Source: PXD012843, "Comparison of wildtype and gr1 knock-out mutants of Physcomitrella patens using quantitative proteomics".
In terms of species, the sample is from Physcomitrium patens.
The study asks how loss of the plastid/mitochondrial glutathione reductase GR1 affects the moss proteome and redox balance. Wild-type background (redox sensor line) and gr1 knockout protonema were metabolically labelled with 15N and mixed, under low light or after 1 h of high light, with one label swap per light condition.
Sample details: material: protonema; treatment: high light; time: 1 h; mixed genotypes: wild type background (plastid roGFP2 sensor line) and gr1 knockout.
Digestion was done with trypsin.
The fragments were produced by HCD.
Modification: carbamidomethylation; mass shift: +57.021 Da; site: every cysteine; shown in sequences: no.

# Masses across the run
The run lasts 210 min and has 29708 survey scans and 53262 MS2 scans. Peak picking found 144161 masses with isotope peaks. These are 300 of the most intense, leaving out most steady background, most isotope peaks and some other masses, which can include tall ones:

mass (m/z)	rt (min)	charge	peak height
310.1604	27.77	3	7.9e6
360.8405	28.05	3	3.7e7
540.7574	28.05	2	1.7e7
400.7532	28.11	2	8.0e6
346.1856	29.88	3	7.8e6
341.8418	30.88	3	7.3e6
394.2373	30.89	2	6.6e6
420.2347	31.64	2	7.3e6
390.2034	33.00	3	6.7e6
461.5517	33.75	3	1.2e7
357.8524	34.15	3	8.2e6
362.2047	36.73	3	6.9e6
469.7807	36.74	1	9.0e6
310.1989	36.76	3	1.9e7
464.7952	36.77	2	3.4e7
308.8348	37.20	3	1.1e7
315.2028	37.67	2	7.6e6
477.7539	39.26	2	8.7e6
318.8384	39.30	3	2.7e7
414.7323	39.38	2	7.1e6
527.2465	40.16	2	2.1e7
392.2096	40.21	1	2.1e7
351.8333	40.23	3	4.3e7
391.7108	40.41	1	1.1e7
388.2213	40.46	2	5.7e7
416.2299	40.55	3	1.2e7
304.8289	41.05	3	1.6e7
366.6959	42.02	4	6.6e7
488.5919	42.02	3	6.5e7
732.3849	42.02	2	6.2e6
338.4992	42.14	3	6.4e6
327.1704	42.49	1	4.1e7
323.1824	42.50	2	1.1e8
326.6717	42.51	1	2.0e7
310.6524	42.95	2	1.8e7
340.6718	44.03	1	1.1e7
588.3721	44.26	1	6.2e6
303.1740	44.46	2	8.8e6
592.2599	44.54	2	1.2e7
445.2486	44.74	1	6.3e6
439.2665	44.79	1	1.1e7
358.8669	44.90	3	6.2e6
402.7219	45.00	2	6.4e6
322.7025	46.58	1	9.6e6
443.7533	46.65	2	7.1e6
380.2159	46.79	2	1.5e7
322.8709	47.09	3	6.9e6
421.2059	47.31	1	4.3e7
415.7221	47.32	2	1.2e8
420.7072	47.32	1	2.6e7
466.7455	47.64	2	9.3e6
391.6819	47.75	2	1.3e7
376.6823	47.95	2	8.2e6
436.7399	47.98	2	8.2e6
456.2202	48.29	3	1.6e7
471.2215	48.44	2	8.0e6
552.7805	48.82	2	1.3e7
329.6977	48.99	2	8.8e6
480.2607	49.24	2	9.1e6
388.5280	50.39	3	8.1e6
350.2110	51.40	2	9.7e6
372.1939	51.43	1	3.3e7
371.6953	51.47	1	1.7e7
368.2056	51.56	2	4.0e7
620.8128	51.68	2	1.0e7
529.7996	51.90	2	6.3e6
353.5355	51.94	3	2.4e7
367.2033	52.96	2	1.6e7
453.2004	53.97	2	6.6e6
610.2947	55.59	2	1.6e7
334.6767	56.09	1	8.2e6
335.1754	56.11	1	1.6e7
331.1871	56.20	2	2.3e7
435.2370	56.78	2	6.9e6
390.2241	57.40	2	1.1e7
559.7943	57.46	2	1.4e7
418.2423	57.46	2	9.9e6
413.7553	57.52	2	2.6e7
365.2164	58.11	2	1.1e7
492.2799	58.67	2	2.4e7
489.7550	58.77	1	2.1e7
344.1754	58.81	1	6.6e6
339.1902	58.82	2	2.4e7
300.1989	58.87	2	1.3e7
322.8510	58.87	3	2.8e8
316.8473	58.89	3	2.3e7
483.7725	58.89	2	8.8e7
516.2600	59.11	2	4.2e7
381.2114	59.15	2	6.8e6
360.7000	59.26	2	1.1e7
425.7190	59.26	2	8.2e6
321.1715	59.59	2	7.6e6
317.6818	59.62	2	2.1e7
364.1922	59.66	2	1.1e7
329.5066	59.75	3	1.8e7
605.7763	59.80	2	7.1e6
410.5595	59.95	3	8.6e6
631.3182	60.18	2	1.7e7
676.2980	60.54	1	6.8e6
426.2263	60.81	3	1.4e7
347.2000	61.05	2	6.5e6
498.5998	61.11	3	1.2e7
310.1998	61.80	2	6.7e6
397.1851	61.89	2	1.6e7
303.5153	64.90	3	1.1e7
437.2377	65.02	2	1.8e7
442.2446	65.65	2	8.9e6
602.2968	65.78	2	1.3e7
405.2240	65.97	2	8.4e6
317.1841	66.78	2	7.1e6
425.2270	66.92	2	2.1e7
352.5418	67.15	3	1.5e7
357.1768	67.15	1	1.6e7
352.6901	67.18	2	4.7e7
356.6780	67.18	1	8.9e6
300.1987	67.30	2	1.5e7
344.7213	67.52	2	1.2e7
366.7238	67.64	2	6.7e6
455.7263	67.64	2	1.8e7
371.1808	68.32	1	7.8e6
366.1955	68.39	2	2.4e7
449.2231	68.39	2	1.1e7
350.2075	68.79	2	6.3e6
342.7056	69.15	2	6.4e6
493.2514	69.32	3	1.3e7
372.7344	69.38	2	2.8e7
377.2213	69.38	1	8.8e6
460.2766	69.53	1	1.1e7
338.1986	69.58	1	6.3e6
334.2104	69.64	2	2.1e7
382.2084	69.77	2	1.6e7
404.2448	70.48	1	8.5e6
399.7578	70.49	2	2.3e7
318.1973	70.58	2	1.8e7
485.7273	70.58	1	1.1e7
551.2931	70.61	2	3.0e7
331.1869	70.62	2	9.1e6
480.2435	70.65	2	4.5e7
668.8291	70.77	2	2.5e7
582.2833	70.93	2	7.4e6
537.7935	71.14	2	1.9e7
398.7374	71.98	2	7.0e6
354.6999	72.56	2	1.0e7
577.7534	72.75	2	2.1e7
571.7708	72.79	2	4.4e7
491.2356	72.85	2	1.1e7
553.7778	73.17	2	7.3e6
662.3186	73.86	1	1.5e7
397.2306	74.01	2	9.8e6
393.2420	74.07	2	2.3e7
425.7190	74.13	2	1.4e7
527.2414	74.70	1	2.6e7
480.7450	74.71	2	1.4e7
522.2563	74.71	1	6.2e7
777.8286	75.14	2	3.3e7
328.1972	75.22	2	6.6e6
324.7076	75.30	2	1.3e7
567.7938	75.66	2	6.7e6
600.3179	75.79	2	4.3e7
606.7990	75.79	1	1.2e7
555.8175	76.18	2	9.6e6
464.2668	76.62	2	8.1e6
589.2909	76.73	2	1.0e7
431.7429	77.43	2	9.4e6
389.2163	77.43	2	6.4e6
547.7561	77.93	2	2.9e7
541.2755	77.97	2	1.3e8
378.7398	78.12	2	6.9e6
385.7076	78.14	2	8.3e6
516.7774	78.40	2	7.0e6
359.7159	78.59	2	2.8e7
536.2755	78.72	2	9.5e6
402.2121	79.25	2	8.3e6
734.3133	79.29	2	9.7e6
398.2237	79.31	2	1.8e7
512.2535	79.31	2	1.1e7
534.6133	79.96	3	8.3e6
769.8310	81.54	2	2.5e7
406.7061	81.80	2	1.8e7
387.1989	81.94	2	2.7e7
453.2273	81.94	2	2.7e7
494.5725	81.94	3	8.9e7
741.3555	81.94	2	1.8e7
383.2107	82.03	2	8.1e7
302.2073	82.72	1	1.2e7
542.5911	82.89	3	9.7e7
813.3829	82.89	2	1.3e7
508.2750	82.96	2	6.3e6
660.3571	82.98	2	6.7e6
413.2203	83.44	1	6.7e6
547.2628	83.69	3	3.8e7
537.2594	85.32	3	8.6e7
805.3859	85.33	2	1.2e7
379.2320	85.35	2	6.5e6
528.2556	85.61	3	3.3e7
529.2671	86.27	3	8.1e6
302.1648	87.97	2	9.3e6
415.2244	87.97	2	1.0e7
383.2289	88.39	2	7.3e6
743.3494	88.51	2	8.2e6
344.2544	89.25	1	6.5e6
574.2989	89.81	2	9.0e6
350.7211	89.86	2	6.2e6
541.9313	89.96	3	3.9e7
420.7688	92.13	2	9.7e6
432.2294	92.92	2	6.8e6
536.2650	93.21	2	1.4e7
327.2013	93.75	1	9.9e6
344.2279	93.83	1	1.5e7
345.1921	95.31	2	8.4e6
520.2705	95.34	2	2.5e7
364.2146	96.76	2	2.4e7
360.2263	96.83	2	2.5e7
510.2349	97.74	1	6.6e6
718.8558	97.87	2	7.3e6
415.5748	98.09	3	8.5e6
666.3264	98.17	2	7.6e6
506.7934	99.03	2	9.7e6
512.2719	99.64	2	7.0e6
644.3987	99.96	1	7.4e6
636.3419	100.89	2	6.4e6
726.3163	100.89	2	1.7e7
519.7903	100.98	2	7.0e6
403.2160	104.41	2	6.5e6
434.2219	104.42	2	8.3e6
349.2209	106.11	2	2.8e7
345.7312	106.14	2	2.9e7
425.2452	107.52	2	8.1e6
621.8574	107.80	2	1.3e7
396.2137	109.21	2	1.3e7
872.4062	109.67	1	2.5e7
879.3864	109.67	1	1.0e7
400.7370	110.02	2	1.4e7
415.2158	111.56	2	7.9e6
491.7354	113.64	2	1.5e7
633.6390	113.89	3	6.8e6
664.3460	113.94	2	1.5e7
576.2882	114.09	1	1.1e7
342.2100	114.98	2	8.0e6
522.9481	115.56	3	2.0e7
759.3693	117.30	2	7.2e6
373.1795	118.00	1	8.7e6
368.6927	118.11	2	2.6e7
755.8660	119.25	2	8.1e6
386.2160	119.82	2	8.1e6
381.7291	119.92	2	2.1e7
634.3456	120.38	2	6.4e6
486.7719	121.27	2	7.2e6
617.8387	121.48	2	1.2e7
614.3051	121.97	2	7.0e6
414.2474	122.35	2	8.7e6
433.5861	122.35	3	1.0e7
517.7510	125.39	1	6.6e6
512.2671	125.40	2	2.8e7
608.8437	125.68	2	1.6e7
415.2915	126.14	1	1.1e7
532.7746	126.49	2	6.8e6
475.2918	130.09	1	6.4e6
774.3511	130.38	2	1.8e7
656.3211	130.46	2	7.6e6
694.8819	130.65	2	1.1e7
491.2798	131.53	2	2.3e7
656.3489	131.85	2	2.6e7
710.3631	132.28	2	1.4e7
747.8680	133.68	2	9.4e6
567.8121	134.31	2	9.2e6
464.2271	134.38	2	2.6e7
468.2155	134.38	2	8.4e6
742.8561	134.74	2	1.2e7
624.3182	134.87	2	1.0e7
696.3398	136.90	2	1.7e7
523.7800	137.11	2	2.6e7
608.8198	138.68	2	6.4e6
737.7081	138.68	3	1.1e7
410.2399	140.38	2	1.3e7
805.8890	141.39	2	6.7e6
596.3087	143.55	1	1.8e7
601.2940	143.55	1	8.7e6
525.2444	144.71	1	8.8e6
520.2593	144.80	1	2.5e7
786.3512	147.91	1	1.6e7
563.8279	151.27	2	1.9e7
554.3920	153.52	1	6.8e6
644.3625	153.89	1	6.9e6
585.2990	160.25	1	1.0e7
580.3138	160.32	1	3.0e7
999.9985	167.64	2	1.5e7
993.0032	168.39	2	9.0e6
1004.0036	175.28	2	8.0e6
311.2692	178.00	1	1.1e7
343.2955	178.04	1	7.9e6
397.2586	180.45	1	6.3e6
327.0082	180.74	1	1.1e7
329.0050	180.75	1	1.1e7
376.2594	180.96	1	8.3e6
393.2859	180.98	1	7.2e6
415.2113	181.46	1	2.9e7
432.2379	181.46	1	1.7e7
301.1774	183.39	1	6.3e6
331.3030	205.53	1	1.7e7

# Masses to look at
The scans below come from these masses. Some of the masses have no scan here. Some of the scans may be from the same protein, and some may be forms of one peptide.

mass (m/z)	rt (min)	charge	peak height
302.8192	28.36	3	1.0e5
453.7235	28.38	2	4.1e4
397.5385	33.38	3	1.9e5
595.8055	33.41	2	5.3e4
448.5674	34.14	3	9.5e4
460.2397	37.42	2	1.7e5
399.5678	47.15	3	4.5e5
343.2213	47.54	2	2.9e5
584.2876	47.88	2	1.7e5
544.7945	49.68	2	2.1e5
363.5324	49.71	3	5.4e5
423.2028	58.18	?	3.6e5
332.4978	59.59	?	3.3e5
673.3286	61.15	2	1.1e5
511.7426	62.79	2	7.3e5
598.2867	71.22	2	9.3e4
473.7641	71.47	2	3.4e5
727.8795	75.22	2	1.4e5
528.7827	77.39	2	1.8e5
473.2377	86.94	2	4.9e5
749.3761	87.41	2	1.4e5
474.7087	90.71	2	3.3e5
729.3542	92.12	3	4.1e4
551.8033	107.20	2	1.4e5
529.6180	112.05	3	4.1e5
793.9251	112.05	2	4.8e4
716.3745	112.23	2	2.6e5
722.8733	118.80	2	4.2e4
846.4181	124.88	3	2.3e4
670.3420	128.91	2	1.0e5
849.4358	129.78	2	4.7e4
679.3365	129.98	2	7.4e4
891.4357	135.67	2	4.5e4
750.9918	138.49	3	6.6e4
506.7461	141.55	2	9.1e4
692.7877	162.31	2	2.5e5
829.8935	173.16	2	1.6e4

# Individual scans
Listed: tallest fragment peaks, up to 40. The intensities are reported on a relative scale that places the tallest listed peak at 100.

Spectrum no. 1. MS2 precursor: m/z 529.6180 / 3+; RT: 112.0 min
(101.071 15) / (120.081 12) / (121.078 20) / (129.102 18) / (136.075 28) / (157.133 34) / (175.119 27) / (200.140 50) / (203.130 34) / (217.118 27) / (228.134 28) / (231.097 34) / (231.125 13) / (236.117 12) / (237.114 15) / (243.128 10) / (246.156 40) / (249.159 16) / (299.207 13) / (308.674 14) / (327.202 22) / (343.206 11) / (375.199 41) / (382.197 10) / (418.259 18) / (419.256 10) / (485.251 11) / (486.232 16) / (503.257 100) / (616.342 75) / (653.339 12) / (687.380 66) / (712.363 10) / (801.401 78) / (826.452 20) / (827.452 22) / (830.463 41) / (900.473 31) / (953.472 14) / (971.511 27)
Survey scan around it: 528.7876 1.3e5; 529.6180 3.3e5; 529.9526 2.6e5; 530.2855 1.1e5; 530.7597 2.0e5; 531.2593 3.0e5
Peak assignments: {"175.12": "y1 +R", "246.16": "y2 +A", "375.20": "y3 +E", "503.26": "y4 +Q", "616.34": "y5 +L", "308.67": "y5²⁺", "687.38": "y6 +A", "801.40": "b7", "900.47": "b8 +V", "971.51": "b9 +A", "485.25": "y4-H2O", "486.23": "y4-NH3", "243.13": "y4-H2O²⁺", "101.07": "imm Q"}
Candidates, best first:
* KIDLESDVALQEAR - 99%

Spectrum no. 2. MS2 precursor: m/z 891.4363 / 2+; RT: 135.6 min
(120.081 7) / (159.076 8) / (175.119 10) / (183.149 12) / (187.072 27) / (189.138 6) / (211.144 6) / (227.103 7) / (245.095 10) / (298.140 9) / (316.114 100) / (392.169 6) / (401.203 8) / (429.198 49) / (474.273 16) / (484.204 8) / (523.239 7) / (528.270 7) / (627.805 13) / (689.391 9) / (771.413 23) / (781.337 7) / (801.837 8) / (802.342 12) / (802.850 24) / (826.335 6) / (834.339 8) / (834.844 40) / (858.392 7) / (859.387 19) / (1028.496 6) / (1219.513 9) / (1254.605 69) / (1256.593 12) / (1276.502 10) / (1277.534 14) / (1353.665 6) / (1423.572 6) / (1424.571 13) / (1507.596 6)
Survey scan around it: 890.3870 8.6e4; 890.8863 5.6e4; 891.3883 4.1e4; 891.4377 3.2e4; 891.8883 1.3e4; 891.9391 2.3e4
Peak assignments: {"474.27": "y4", "771.41": "y7 +PEA", "1028.50": "y10 +AGE", "1254.61": "y12 +PE", "627.81": "y12²⁺", "1353.67": "y13 +V", "187.07": "b2 +DA", "316.11": "b3 +E", "429.20": "b4 +I", "528.27": "b5 +V", "159.08": "a2", "401.20": "a4", "227.10": "internal PE", "298.14": "internal PEA", "484.20": "internal PEAGE"}
Candidates, best first:
* DAEIVPEAGEPEAPMVK - 90%

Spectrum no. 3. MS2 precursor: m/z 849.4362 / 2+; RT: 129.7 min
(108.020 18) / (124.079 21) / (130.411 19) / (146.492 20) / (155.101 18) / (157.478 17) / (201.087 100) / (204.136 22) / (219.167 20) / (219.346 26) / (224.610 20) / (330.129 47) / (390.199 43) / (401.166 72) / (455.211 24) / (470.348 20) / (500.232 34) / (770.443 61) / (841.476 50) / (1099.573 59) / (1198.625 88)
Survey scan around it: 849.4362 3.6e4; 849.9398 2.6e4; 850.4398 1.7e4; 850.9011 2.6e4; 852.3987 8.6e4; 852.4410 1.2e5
Peak assignments: {"204.14": "y2 +GK", "390.20": "y4 +GE", "770.44": "y8", "841.48": "y9 +A", "1099.57": "y11 +EE", "1198.63": "y12 +V", "201.09": "b2 +AE", "330.13": "b3 +E", "401.17": "b4 +A", "500.23": "b5 +V"}
Candidates, best first:
* AEEAVVEEAPALVGEGK - 99%

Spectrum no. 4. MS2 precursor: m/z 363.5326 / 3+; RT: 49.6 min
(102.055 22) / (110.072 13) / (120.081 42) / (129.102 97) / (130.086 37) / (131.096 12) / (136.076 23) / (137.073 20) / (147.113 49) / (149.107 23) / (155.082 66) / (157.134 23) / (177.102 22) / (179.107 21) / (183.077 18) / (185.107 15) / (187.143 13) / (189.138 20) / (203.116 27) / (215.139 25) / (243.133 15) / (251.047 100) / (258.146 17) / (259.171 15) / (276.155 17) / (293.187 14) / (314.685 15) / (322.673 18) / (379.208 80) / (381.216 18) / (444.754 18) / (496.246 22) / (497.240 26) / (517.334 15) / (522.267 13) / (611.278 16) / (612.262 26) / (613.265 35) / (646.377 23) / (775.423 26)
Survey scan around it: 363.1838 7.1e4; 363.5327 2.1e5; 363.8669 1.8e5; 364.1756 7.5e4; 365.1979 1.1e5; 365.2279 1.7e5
Peak assignments: {"147.11": "y1 +K", "276.16": "y2 +E", "517.33": "y4 +LK", "259.17": "y4²⁺", "646.38": "y5 +E", "775.42": "y6 +E", "444.75": "y7²⁺ +I", "129.10": "y1-H2O", "130.09": "y1-NH3", "258.15": "y2-H2O", "314.69": "y5-H2O²⁺", "379.21": "y6-H2O²⁺", "183.08": "b2-H2O", "102.06": "a1"}
Candidates, best first:
* EAIEELKEK - 99%

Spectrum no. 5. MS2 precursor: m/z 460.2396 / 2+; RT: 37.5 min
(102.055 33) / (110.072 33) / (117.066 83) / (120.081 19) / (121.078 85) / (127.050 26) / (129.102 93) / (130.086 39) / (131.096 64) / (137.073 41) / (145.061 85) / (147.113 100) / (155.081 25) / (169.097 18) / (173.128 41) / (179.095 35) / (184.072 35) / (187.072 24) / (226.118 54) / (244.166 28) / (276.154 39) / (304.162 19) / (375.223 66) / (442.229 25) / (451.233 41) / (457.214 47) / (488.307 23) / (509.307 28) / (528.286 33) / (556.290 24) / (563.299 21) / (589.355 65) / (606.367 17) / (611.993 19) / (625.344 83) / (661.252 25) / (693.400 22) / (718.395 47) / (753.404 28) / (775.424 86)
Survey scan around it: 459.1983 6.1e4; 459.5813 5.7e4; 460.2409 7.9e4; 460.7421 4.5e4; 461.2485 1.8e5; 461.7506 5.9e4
Peak assignments: {"147.11": "y1 +K", "276.15": "y2 +E", "375.22": "y3 +V", "488.31": "y4 +I", "589.36": "y5 +T", "718.40": "y6 +E", "775.42": "y7 +G", "145.06": "b2 +GS", "129.10": "y1-H2O", "130.09": "y1-NH3", "127.05": "b2-H2O", "184.07": "b3-H2O", "117.07": "a2", "451.23": "prec-H2O²⁺", "187.07": "internal GE", "102.06": "imm E"}
Candidates, best first:
* GSGETIVEK - 99%

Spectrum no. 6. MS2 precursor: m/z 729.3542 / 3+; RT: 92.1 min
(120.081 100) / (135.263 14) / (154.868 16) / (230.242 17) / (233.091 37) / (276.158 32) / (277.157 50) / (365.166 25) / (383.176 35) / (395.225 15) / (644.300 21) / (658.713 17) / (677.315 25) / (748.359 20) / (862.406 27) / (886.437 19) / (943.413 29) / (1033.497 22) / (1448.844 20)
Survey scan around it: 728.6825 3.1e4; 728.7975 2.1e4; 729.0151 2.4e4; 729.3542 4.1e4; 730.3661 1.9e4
Peak assignments: nothing assigned
Candidates, best first: not identified

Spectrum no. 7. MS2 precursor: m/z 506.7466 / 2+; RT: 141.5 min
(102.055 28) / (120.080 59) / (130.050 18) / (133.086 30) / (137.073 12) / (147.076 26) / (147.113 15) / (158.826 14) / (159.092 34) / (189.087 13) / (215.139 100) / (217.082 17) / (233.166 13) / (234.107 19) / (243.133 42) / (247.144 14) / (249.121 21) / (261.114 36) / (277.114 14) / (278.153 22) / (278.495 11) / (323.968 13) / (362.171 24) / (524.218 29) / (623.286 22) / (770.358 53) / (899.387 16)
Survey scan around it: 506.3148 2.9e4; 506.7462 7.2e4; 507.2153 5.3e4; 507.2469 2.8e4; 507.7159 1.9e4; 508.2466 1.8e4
Peak assignments: {"147.11": "y1 +K", "278.15": "y2 +M", "524.22": "y4 +DM", "623.29": "y5 +V", "770.36": "y6 +F", "899.39": "y7 +E", "243.13": "b2 +LE", "215.14": "a2", "247.14": "internal FV", "362.17": "internal FVD", "102.06": "imm E", "120.08": "imm F"}
Candidates, best first:
* LEFVDMMK - 99%

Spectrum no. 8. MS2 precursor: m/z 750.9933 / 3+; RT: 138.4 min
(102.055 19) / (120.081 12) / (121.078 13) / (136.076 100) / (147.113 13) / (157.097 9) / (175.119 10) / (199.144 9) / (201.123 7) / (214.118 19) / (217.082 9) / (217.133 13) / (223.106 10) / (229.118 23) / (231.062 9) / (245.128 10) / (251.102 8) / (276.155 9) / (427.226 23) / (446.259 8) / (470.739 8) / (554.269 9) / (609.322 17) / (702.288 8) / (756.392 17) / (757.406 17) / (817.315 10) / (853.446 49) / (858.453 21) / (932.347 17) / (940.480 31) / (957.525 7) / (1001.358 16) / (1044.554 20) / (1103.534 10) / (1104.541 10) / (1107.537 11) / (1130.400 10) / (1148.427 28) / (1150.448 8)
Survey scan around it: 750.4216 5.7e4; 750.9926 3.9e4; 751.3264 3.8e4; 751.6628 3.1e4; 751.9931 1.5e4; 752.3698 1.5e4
Peak assignments: {"147.11": "y1 +K", "276.16": "y2 +E", "446.26": "y4 +GI", "609.32": "y5 +Y", "756.39": "y6 +F", "853.45": "y7 +P", "427.23": "y7²⁺", "940.48": "y8 +S", "470.74": "y8²⁺", "1103.53": "y9 +Y", "702.29": "b6", "817.32": "b7 +D", "932.35": "b8 +D", "1148.43": "b10 +SE", "1001.36": "b9-H2O", "1130.40": "b10-H2O", "217.08": "internal SE", "217.13": "internal PF-CO", "223.11": "internal YS-CO", "231.06": "internal DD", "245.13": "internal PF", "251.10": "internal YS", "102.06": "imm E", "120.08": "imm F", "136.08": "imm Y", "1104.54": "y9 13C"}
Candidates, best first:
* KDDDIDDDSEYSPFYGIEK - 99%
Probable co-eluting peptide: LDVESVTPEALAEK, 2+, precursor 750.89. Ions: b2 229.12, y7 757.41, y8 858.45, y9 957.53, y10 1044.55

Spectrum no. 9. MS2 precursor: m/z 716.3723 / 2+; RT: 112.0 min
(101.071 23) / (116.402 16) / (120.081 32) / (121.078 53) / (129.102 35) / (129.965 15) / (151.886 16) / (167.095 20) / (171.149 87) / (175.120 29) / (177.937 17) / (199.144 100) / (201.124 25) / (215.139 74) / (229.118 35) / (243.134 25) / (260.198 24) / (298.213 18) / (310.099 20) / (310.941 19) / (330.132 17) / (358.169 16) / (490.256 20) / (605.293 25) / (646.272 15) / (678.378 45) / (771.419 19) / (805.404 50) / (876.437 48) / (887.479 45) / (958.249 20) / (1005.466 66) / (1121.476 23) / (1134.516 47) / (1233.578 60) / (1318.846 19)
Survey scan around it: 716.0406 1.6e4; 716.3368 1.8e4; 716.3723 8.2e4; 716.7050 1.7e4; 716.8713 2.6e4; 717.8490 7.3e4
Peak assignments: {"175.12": "y1 +R", "490.26": "y4 +VES", "605.29": "y5 +D", "805.40": "y7 +SL", "876.44": "y8 +A", "1005.47": "y9 +E", "1134.52": "y10 +E", "1233.58": "y11 +V", "199.14": "b2 +VV", "298.21": "b3 +V", "171.15": "a2", "201.12": "internal SL", "229.12": "internal VE"}
Candidates, best first:
* VVVEEASLDVESR - 99%

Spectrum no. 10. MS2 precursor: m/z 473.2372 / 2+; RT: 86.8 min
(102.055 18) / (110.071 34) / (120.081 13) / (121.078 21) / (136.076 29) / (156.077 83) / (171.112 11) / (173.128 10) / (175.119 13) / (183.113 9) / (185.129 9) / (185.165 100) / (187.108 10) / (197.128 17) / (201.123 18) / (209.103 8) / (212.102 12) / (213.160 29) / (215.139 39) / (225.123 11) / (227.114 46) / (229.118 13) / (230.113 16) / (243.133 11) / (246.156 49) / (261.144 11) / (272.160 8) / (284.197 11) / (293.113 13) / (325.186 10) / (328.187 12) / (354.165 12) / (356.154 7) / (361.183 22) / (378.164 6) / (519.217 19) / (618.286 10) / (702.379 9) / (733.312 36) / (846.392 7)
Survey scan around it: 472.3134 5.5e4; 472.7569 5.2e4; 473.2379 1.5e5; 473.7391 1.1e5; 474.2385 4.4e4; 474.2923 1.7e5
Peak assignments: {"156.08": "y1 +H", "227.11": "y2 +A", "356.15": "y3 +E", "519.22": "y4 +Y", "618.29": "y5 +V", "733.31": "y6 +D", "846.39": "y7 +L", "213.16": "b2 +VL", "328.19": "b3 +D", "209.10": "y2-H2O", "185.17": "a2", "201.12": "internal LD-CO", "229.12": "internal LD", "293.11": "internal YE", "378.16": "internal DVY", "102.06": "imm E", "110.07": "imm H", "136.08": "imm Y"}
Candidates, best first:
* VLDVYEAH - 99%

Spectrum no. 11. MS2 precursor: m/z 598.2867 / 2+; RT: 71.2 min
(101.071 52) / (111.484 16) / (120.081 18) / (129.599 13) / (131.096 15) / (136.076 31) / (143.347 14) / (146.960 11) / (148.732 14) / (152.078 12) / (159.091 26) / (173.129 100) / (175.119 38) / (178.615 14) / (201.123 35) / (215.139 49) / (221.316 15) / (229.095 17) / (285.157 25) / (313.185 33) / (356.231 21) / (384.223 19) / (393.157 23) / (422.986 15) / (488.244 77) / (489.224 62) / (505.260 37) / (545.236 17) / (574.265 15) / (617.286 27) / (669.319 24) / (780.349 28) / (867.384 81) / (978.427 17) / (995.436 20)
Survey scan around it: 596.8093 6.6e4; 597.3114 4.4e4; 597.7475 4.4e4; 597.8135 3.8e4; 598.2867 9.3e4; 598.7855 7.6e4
Peak assignments: {"175.12": "y1 +R", "488.24": "y4 +PTD", "617.29": "y5 +E", "780.35": "y6 +Y", "867.38": "y7 +S", "995.44": "y8 +Q", "201.12": "b2 +SL", "173.13": "a2", "101.07": "imm Q", "136.08": "imm Y"}
Candidates, best first:
* SLQSYEPTDR - 99%

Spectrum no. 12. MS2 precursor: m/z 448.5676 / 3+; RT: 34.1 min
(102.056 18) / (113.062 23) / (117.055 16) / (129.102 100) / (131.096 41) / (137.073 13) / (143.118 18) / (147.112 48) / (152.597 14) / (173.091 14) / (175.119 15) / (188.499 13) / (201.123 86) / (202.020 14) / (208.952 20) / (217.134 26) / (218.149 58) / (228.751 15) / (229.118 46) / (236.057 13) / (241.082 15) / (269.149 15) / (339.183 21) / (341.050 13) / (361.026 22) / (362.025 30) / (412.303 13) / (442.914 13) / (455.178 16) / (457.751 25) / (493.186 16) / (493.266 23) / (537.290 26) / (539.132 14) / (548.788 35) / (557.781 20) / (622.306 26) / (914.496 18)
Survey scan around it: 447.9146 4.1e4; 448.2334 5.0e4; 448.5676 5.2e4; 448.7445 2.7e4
Peak assignments: {"147.11": "y1 +K", "218.15": "y2 +A", "914.50": "y9", "457.75": "y9²⁺", "493.27": "y10²⁺ +A", "557.78": "y11²⁺ +E", "622.31": "y12²⁺ +E", "229.12": "b2 +VE", "129.10": "y1-H2O", "548.79": "y11-H2O²⁺", "201.12": "a2", "102.06": "imm E"}
Candidates, best first:
* VEEAGGPVKEEAK at M+1 - 99%

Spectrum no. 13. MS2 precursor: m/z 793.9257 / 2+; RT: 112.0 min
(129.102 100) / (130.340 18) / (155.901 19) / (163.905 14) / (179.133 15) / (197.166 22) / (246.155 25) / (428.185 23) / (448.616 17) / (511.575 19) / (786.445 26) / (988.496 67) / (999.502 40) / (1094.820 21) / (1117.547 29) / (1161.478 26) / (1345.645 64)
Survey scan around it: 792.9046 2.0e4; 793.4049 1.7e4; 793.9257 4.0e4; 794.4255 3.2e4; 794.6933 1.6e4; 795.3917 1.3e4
Peak assignments: {"246.16": "y2 +AR", "786.45": "y7", "988.50": "y9 +SD", "1117.55": "y10 +E", "1345.65": "y12 +DL"}
Candidates, best first:
* KIDLESDVALQEAR - 90%

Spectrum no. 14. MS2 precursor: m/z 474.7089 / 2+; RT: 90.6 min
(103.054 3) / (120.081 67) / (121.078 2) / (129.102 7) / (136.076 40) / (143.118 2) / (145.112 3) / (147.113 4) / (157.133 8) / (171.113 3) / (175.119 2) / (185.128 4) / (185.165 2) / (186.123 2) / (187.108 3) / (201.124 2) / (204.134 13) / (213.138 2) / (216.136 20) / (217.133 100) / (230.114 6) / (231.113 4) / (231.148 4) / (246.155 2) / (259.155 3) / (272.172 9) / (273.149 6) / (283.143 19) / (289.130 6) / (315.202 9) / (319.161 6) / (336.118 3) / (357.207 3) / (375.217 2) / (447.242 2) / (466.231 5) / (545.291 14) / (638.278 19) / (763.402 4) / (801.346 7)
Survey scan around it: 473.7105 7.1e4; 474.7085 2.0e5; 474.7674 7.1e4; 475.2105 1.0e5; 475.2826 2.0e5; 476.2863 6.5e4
Peak assignments: {"147.11": "y1 +K", "204.13": "y2 +G", "319.16": "y3 +D", "466.23": "y4 +F", "638.28": "y6 +GD", "801.35": "y7 +Y", "129.10": "y1-H2O", "186.12": "y2-H2O", "187.11": "y2-NH3", "283.14": "a2", "336.12": "internal YGD", "120.08": "imm F", "136.08": "imm Y"}
Candidates, best first:
* FYGDFDGK - 99%

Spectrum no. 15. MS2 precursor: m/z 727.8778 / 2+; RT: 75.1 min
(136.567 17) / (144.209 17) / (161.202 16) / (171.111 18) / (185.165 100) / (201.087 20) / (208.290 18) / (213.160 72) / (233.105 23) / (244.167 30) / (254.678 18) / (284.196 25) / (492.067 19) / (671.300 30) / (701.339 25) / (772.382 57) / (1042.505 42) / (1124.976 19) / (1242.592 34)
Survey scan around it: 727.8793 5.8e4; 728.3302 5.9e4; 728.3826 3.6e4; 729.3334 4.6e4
Peak assignments: {"244.17": "y2 +PK", "701.34": "y6", "772.38": "y7 +A", "1042.51": "y10 +GNV", "1242.59": "y12 +AE", "213.16": "b2 +LV", "284.20": "b3 +A", "185.17": "a2", "171.11": "internal VA", "201.09": "internal AE"}
Candidates, best first:
* LVAEGNVAAQEEPK - 90%

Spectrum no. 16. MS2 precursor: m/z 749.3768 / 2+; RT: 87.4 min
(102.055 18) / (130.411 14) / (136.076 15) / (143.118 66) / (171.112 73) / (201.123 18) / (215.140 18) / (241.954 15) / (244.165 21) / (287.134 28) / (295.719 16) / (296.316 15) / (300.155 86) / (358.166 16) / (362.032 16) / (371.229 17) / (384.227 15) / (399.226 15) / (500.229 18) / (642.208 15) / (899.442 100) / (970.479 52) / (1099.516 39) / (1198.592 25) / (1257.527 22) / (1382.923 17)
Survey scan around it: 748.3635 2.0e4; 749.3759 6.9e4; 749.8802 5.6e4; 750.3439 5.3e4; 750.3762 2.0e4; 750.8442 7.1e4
Peak assignments: {"244.17": "y2 +PK", "899.44": "y9", "970.48": "y10 +A", "1099.52": "y11 +E", "1198.59": "y12 +V", "171.11": "b2 +AV", "300.16": "b3 +E", "399.23": "b4 +V", "384.23": "y4-H2O", "143.12": "a2", "371.23": "a4", "102.06": "imm E"}
Candidates, best first:
* AVEVEAPEAEASAPK - 90%

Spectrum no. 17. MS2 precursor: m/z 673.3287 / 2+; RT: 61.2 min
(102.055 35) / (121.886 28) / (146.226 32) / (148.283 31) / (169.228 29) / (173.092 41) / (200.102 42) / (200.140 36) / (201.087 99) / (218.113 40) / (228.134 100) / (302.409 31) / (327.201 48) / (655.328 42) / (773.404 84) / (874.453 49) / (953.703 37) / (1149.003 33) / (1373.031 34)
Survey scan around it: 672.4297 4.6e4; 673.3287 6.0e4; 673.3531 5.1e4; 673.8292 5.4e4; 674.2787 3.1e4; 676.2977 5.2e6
Peak assignments: {"773.40": "y7", "874.45": "y8 +T", "201.09": "b2 +AE", "173.09": "a2", "102.06": "imm E"}
Candidates, best first:
* AEEAATPAEEVTK - 85%
* anything else - 15%

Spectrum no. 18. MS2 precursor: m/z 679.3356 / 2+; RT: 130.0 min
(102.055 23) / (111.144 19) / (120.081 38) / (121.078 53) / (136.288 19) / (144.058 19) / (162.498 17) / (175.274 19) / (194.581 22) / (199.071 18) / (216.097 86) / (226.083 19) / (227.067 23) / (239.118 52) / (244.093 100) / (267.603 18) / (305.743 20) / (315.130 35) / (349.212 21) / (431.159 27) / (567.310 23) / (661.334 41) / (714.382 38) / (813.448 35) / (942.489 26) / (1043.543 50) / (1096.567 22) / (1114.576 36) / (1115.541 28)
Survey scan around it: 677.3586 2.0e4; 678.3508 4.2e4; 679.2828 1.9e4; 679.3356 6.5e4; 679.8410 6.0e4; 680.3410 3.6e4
Peak assignments: {"349.21": "y3 +TTK", "567.31": "y5 +FA", "714.38": "y6 +F", "813.45": "y7 +V", "942.49": "y8 +E", "1043.54": "y9 +T", "1114.58": "y10 +A", "244.09": "b2 +NE", "315.13": "b3 +A", "1096.57": "y10-H2O", "226.08": "b2-H2O", "227.07": "b2-NH3", "216.10": "a2", "102.06": "imm E", "120.08": "imm F"}
Candidates, best first:
* NEATEVFFATTK - 99%

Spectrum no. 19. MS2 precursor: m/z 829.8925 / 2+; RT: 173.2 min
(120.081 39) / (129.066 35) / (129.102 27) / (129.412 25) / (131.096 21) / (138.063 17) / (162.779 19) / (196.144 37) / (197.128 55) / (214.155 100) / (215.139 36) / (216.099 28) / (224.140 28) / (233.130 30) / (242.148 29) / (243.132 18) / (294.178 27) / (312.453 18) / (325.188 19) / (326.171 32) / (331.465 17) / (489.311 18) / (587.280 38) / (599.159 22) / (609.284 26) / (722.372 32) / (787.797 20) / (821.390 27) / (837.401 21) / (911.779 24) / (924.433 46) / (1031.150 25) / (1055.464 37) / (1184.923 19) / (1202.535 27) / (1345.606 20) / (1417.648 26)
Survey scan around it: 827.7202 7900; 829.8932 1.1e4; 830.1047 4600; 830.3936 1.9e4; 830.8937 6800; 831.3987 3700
Peak assignments: {"294.18": "y2 +FK", "609.28": "y5 +ADE", "722.37": "y6 +I", "837.40": "y7 +D", "924.43": "y8 +S", "1055.46": "y9 +M", "1202.54": "y10 +F", "1417.65": "y12 +TN", "242.15": "b2 +QI", "129.10": "y1-H2O", "224.14": "b2-H2O", "325.19": "b3-H2O", "326.17": "b3-NH3", "587.28": "b5-NH3", "214.16": "a2", "821.39": "prec-NH3²⁺", "197.13": "internal IT-H2O", "215.14": "internal IT", "216.10": "internal TN", "120.08": "imm F"}
Candidates, best first:
* QITNFMSDIADEFK - 99%

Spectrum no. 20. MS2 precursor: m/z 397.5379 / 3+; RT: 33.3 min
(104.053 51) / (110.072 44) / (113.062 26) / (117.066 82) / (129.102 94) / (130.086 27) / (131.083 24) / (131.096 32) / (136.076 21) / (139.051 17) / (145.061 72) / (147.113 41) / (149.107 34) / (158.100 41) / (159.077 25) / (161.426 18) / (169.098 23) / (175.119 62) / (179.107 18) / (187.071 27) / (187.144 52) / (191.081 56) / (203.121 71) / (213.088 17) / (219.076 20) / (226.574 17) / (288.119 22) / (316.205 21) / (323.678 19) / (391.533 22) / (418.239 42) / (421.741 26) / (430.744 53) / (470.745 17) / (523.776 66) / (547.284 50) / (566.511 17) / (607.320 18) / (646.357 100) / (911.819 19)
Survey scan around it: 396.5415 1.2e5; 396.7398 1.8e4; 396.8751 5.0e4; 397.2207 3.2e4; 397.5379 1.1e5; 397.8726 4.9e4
Relative to scan 5, the neutral mass is about 271.13 Da heavier. The peaks in common include scan 5's b2. Moved by the same mass: scan 5's y1 to 418.24 (y3 here), y2 to 547.28 (y4 here), y3 to 646.36 (y5 here).
Peak assignments: {"175.12": "y1 +R", "418.24": "y3 +KD", "547.28": "y4 +E", "646.36": "y5 +V", "323.68": "y5²⁺", "430.74": "y7²⁺ +TI", "523.78": "y9²⁺ +GE", "145.06": "b2 +GS", "421.74": "y7-H2O²⁺", "117.07": "a2", "391.53": "prec-H2O³⁺", "288.12": "internal GET"}
Candidates, best first:
* GSGETIVEKDR - 99%

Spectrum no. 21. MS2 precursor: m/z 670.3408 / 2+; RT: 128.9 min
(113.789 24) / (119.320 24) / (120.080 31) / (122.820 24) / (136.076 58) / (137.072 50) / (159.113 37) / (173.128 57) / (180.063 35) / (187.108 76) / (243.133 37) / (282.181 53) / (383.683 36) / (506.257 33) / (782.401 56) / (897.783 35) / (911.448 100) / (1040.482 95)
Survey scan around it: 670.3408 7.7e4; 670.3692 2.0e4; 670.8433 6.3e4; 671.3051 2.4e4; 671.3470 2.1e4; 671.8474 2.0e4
Peak assignments: {"506.26": "y5", "782.40": "y7 +LY", "911.45": "y8 +E", "1040.48": "y9 +E", "187.11": "b2 +VS", "282.18": "b3-H2O", "159.11": "a2", "243.13": "internal LE", "136.08": "imm Y"}
Candidates, best first:
* VSLEELYNGTSK - 90%

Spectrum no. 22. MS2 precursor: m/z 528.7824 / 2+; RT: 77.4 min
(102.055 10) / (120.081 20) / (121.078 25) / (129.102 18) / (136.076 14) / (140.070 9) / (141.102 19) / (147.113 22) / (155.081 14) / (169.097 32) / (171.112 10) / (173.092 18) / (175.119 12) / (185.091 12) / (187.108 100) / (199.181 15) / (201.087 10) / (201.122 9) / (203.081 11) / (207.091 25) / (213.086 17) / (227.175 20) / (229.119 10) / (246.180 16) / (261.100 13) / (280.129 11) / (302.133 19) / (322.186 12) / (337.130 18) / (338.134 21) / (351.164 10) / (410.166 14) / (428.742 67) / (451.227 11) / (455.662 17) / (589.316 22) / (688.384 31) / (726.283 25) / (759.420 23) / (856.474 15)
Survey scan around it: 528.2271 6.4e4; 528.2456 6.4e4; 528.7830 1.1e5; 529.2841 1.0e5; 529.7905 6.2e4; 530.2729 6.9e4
Peak assignments: {"147.11": "y1 +K", "246.18": "y2 +V", "589.32": "y5 +VDE", "688.38": "y6 +V", "759.42": "y7 +A", "856.47": "y8 +P", "428.74": "y8²⁺", "201.09": "b2 +EA", "129.10": "y1-H2O", "280.13": "b3-H2O", "351.16": "b4-H2O", "102.06": "a1", "173.09": "a2"}
Candidates, best first:
* EAPAVVDEVK - 99%

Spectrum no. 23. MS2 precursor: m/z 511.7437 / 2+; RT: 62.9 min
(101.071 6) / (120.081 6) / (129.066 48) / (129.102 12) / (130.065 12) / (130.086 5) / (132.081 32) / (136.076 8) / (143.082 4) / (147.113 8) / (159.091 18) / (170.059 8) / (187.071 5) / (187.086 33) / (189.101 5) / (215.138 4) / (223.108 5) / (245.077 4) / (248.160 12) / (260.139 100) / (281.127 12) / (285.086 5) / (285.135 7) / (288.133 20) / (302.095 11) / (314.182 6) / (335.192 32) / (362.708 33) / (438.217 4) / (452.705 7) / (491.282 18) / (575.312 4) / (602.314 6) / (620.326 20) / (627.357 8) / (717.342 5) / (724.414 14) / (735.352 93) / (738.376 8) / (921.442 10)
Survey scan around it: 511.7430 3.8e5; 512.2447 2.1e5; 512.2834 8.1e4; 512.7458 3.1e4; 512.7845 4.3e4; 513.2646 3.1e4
Peak assignments: {"147.11": "y1 +K", "248.16": "y2 +T", "335.19": "y3 +S", "491.28": "y5 +GV", "620.33": "y6 +E", "735.35": "y7 +D", "288.13": "b2 +TW", "129.10": "y1-H2O", "130.09": "y1-NH3", "602.31": "y6-H2O", "717.34": "y7-H2O", "452.71": "y8-NH3²⁺", "260.14": "a2", "187.07": "internal EG", "245.08": "internal DE", "302.10": "internal DEG", "159.09": "imm W"}
Candidates, best first:
* TWDEGVSTK - 99%

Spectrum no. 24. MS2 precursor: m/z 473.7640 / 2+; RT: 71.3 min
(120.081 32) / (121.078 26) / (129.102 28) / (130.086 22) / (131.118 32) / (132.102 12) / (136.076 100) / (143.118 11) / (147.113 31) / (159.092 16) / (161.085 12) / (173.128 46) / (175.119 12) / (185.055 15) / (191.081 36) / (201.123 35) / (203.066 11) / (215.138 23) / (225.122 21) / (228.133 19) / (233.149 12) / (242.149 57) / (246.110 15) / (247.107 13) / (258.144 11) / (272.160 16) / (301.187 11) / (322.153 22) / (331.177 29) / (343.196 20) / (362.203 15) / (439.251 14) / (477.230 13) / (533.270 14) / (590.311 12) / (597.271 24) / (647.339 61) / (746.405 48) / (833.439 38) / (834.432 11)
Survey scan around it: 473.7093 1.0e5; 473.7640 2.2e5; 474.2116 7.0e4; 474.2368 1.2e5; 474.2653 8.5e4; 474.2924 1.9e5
Peak assignments: {"147.11": "y1 +K", "362.20": "y3 +SQ", "477.23": "y4 +D", "590.31": "y5 +I", "647.34": "y6 +G", "746.41": "y7 +V", "833.44": "y8 +S", "201.12": "b2 +LS", "129.10": "y1-H2O", "130.09": "y1-NH3", "258.14": "y2-NH3", "173.13": "a2"}
Candidates, best first:
* LSVGIDSQK - 99%

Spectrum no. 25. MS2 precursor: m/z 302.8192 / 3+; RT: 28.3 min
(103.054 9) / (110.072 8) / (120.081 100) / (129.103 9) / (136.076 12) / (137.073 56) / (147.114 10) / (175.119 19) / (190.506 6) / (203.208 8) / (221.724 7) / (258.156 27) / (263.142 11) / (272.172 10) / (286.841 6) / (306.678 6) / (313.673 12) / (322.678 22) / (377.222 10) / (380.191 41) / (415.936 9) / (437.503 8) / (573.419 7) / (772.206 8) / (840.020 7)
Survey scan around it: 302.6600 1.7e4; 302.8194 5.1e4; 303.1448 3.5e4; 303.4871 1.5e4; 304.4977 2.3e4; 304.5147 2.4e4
Peak assignments: {"175.12": "y1 +R", "272.17": "y2 +P", "258.16": "y4²⁺ +SR", "322.68": "y5²⁺ +E", "380.19": "y6²⁺ +D", "313.67": "y5-H2O²⁺", "120.08": "imm F"}
Candidates, best first:
* FDESRPR - 99%

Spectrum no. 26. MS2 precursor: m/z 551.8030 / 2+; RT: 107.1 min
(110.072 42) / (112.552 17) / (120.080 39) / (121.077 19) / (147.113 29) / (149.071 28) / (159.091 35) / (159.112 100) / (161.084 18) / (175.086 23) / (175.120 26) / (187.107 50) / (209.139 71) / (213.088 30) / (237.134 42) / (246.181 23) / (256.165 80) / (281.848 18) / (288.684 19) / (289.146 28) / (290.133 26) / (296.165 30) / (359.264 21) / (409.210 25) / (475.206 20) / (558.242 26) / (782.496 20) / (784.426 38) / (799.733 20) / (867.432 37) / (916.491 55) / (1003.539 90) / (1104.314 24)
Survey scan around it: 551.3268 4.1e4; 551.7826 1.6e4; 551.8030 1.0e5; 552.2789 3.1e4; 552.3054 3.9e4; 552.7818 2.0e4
Peak assignments: {"147.11": "y1 +K", "246.18": "y2 +V", "359.26": "y3 +L", "916.49": "y8", "187.11": "b2 +VS", "159.11": "a2"}
Candidates, best first:
* VSDDDVILVK - 99%

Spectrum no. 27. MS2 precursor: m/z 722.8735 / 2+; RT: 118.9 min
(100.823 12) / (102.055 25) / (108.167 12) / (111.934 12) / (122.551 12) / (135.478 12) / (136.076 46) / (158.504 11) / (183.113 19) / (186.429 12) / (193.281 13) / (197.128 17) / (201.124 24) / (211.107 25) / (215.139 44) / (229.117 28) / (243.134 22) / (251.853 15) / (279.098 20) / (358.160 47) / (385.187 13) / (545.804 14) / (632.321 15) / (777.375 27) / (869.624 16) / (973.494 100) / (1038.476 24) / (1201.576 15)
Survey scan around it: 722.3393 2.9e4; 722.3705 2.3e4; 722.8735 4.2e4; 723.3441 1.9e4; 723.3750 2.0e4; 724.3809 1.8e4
Peak assignments: {"777.38": "y7", "973.49": "y9 +PV", "229.12": "b2 +EV", "358.16": "b3 +E", "211.11": "b2-H2O", "102.06": "a1", "201.12": "a2", "197.13": "internal PV", "215.14": "internal EL-CO", "243.13": "internal EL"}
Candidates, best first:
* EVELPVPSTETSR at M+1 - 85%
* anything else - 15%

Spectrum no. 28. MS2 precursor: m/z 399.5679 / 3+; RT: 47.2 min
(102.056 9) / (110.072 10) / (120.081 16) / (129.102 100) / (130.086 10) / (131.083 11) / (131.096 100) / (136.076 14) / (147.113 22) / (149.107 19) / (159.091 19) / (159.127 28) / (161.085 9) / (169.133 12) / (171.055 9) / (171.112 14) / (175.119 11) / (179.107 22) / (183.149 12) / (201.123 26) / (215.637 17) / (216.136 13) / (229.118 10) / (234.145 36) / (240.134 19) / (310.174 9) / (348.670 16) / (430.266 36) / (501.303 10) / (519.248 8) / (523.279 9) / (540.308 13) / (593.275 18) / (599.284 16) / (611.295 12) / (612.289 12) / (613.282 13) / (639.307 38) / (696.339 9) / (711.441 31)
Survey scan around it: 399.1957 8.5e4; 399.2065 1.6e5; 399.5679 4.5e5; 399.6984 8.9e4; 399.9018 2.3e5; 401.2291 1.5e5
Peak assignments: {"147.11": "y1 +K", "234.15": "y2 +S", "430.27": "y4 +PV", "215.64": "y4²⁺", "501.30": "y5 +A", "711.44": "y7 +PI", "229.12": "b2 +VE", "129.10": "y1-H2O", "130.09": "y1-NH3", "216.14": "y2-H2O", "540.31": "y10-H2O²⁺", "201.12": "a2", "102.06": "imm E"}
Candidates, best first:
* VEEKPIAPVSK - 99%

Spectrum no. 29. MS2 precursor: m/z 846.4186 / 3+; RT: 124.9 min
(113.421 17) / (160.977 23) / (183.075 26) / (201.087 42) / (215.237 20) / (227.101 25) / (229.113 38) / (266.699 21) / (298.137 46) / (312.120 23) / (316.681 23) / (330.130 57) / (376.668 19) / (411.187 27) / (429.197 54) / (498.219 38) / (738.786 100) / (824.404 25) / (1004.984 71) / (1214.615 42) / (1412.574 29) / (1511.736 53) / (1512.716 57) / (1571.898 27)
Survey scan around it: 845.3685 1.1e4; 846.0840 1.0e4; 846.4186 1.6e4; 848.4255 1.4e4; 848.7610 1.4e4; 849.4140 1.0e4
Peak assignments: {"316.68": "y5²⁺", "1214.62": "y11", "1511.74": "y14 +PEA", "1004.98": "y19²⁺", "201.09": "b2 +EA", "330.13": "b3 +E", "429.20": "b4 +V", "183.08": "b2-H2O", "312.12": "b3-H2O", "411.19": "b4-H2O", "227.10": "internal PE", "298.14": "internal PEA", "498.22": "internal PEAAE"}
Candidates, best first:
* EAEVVPEAAEPEAPEAAVDEEVKK at M+1 - 90%

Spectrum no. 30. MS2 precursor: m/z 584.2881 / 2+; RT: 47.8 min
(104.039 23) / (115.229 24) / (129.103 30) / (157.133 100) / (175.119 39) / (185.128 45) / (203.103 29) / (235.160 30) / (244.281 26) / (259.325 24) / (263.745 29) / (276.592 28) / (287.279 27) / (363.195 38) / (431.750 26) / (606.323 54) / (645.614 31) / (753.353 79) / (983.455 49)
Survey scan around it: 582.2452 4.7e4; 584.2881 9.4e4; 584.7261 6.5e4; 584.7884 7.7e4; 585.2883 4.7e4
Peak assignments: {"175.12": "y1 +R", "363.20": "y3 +TS", "606.32": "y6 +SGV", "753.35": "y7 +M(+15.99)", "983.46": "y9 +TE", "185.13": "b2 +AI", "157.13": "a2"}
Candidates, best first:
* AITEM(+15.99)SGVTSR - 99%

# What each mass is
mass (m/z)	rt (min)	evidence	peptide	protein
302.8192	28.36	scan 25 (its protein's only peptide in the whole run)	FDESRPR	Thioredoxin domain-containing protein (A0A2K1IHN5) (rests on one peptide)
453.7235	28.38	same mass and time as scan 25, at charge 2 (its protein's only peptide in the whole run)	FDESRPR	Thioredoxin domain-containing protein (A0A2K1IHN5) (rests on one peptide)
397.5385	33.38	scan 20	GSGETIVEKDR	DnaJ-like protein (A0A2K1INS2)
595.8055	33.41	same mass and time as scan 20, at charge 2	GSGETIVEKDR	DnaJ-like protein (A0A2K1INS2)
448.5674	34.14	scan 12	VEEAGGPVKEEAK at M+1	Uncharacterized protein (A0A2K1IR35)
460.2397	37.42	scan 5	GSGETIVEK	DnaJ-like protein (A0A2K1INS2)
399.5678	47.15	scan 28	VEEKPIAPVSK	Uncharacterized protein (A0A2K1IR35)
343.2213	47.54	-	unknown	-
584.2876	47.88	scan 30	AITEM(+15.99)SGVTSR	a variant or close relative of Coatomer subunit gamma (A9TP01)
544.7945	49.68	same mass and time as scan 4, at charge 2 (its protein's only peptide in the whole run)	EAIEELKEK	Uncharacterized protein (A0A7I4CWX9) (rests on one peptide)
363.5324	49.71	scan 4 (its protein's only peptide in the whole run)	EAIEELKEK	Uncharacterized protein (A0A7I4CWX9) (rests on one peptide)
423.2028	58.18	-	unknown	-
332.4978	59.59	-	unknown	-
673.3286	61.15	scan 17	AEEAATPAEEVTK	Uncharacterized protein (A0A2K1IR35)
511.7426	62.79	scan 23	TWDEGVSTK	Glutaredoxin-dependent peroxiredoxin (A9RW02)
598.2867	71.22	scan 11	SLQSYEPTDR	Coatomer subunit gamma (A9TP01)
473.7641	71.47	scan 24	LSVGIDSQK	Coatomer subunit gamma (A9TP01)
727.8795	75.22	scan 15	LVAEGNVAAQEEPK	Uncharacterized protein (A0A2K1IR35)
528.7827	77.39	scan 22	EAPAVVDEVK	Uncharacterized protein (A0A2K1IR35)
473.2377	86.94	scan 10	VLDVYEAH	GSTF1
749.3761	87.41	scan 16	AVEVEAPEAEASAPK	Uncharacterized protein (A0A2K1IR35)
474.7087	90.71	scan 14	FYGDFDGK	Glutaredoxin-dependent peroxiredoxin (A9RW02)
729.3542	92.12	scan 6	unknown	-
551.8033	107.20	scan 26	VSDDDVILVK	T-complex protein 1 subunit alpha (A9S0G1)
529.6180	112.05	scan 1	KIDLESDVALQEAR	Glutaredoxin-dependent peroxiredoxin (A9RW02)
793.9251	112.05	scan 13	KIDLESDVALQEAR	Glutaredoxin-dependent peroxiredoxin (A9RW02)
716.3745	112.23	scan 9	VVVEEASLDVESR	Uncharacterized protein (A0A2K1IR35)
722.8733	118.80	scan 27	EVELPVPSTETSR at M+1	Uncharacterized protein (A0A2K1IR35)
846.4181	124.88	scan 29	EAEVVPEAAEPEAPEAAVDEEVKK at M+1	Uncharacterized protein (A0A2K1IR35)
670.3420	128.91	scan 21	VSLEELYNGTSK	a variant or close relative of DnaJ-like protein (A0A2K1INS2)
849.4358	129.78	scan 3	AEEAVVEEAPALVGEGK	Uncharacterized protein (A0A2K1IR35)
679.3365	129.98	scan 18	NEATEVFFATTK	Coatomer subunit gamma (A9TP01)
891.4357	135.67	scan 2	DAEIVPEAGEPEAPMVK	Uncharacterized protein (A0A2K1IR35)
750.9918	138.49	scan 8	KDDDIDDDSEYSPFYGIEK	Coatomer subunit gamma (A9TP01)
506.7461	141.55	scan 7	LEFVDMMK	GSTF1
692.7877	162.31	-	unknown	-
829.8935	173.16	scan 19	QITNFMSDIADEFK	Coatomer subunit gamma (A9TP01)

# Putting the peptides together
- Scans 1, 13, 14 and 23: 3 peptides of Glutaredoxin-dependent peroxiredoxin (LOC112289125, A9RW02). These scans cover residues 36-58 and 135-142 of its 198 residues.
- Scans 2, 3, 9, 12, 15, 16, 17, 22, 27, 28 and 29: 11 peptides of Uncharacterized protein (LOC112274277, A0A2K1IR35). These scans cover residues 243-253, 273-286, 565-577, 770-786, 893-916, 1239-1248, 1424-1436, 1573-1587, 3009-3025, 3372-3384 and 3667-3679 of its 3761 residues.
- Scans 5, 20 and 21: 3 peptides of DnaJ-like protein (LOC112275040, A0A2K1INS2) or of its close relatives.
- Scans 7 and 10: 2 peptides of glutathione transferase (GSTF1, A9SCV0). These scans cover residues 31-38 and 144-151 of its 219 residues.
- Scans 8, 11, 18, 19, 24 and 30: 6 peptides of Coatomer subunit gamma (LOC112278407, A9TP01) or of its close relatives.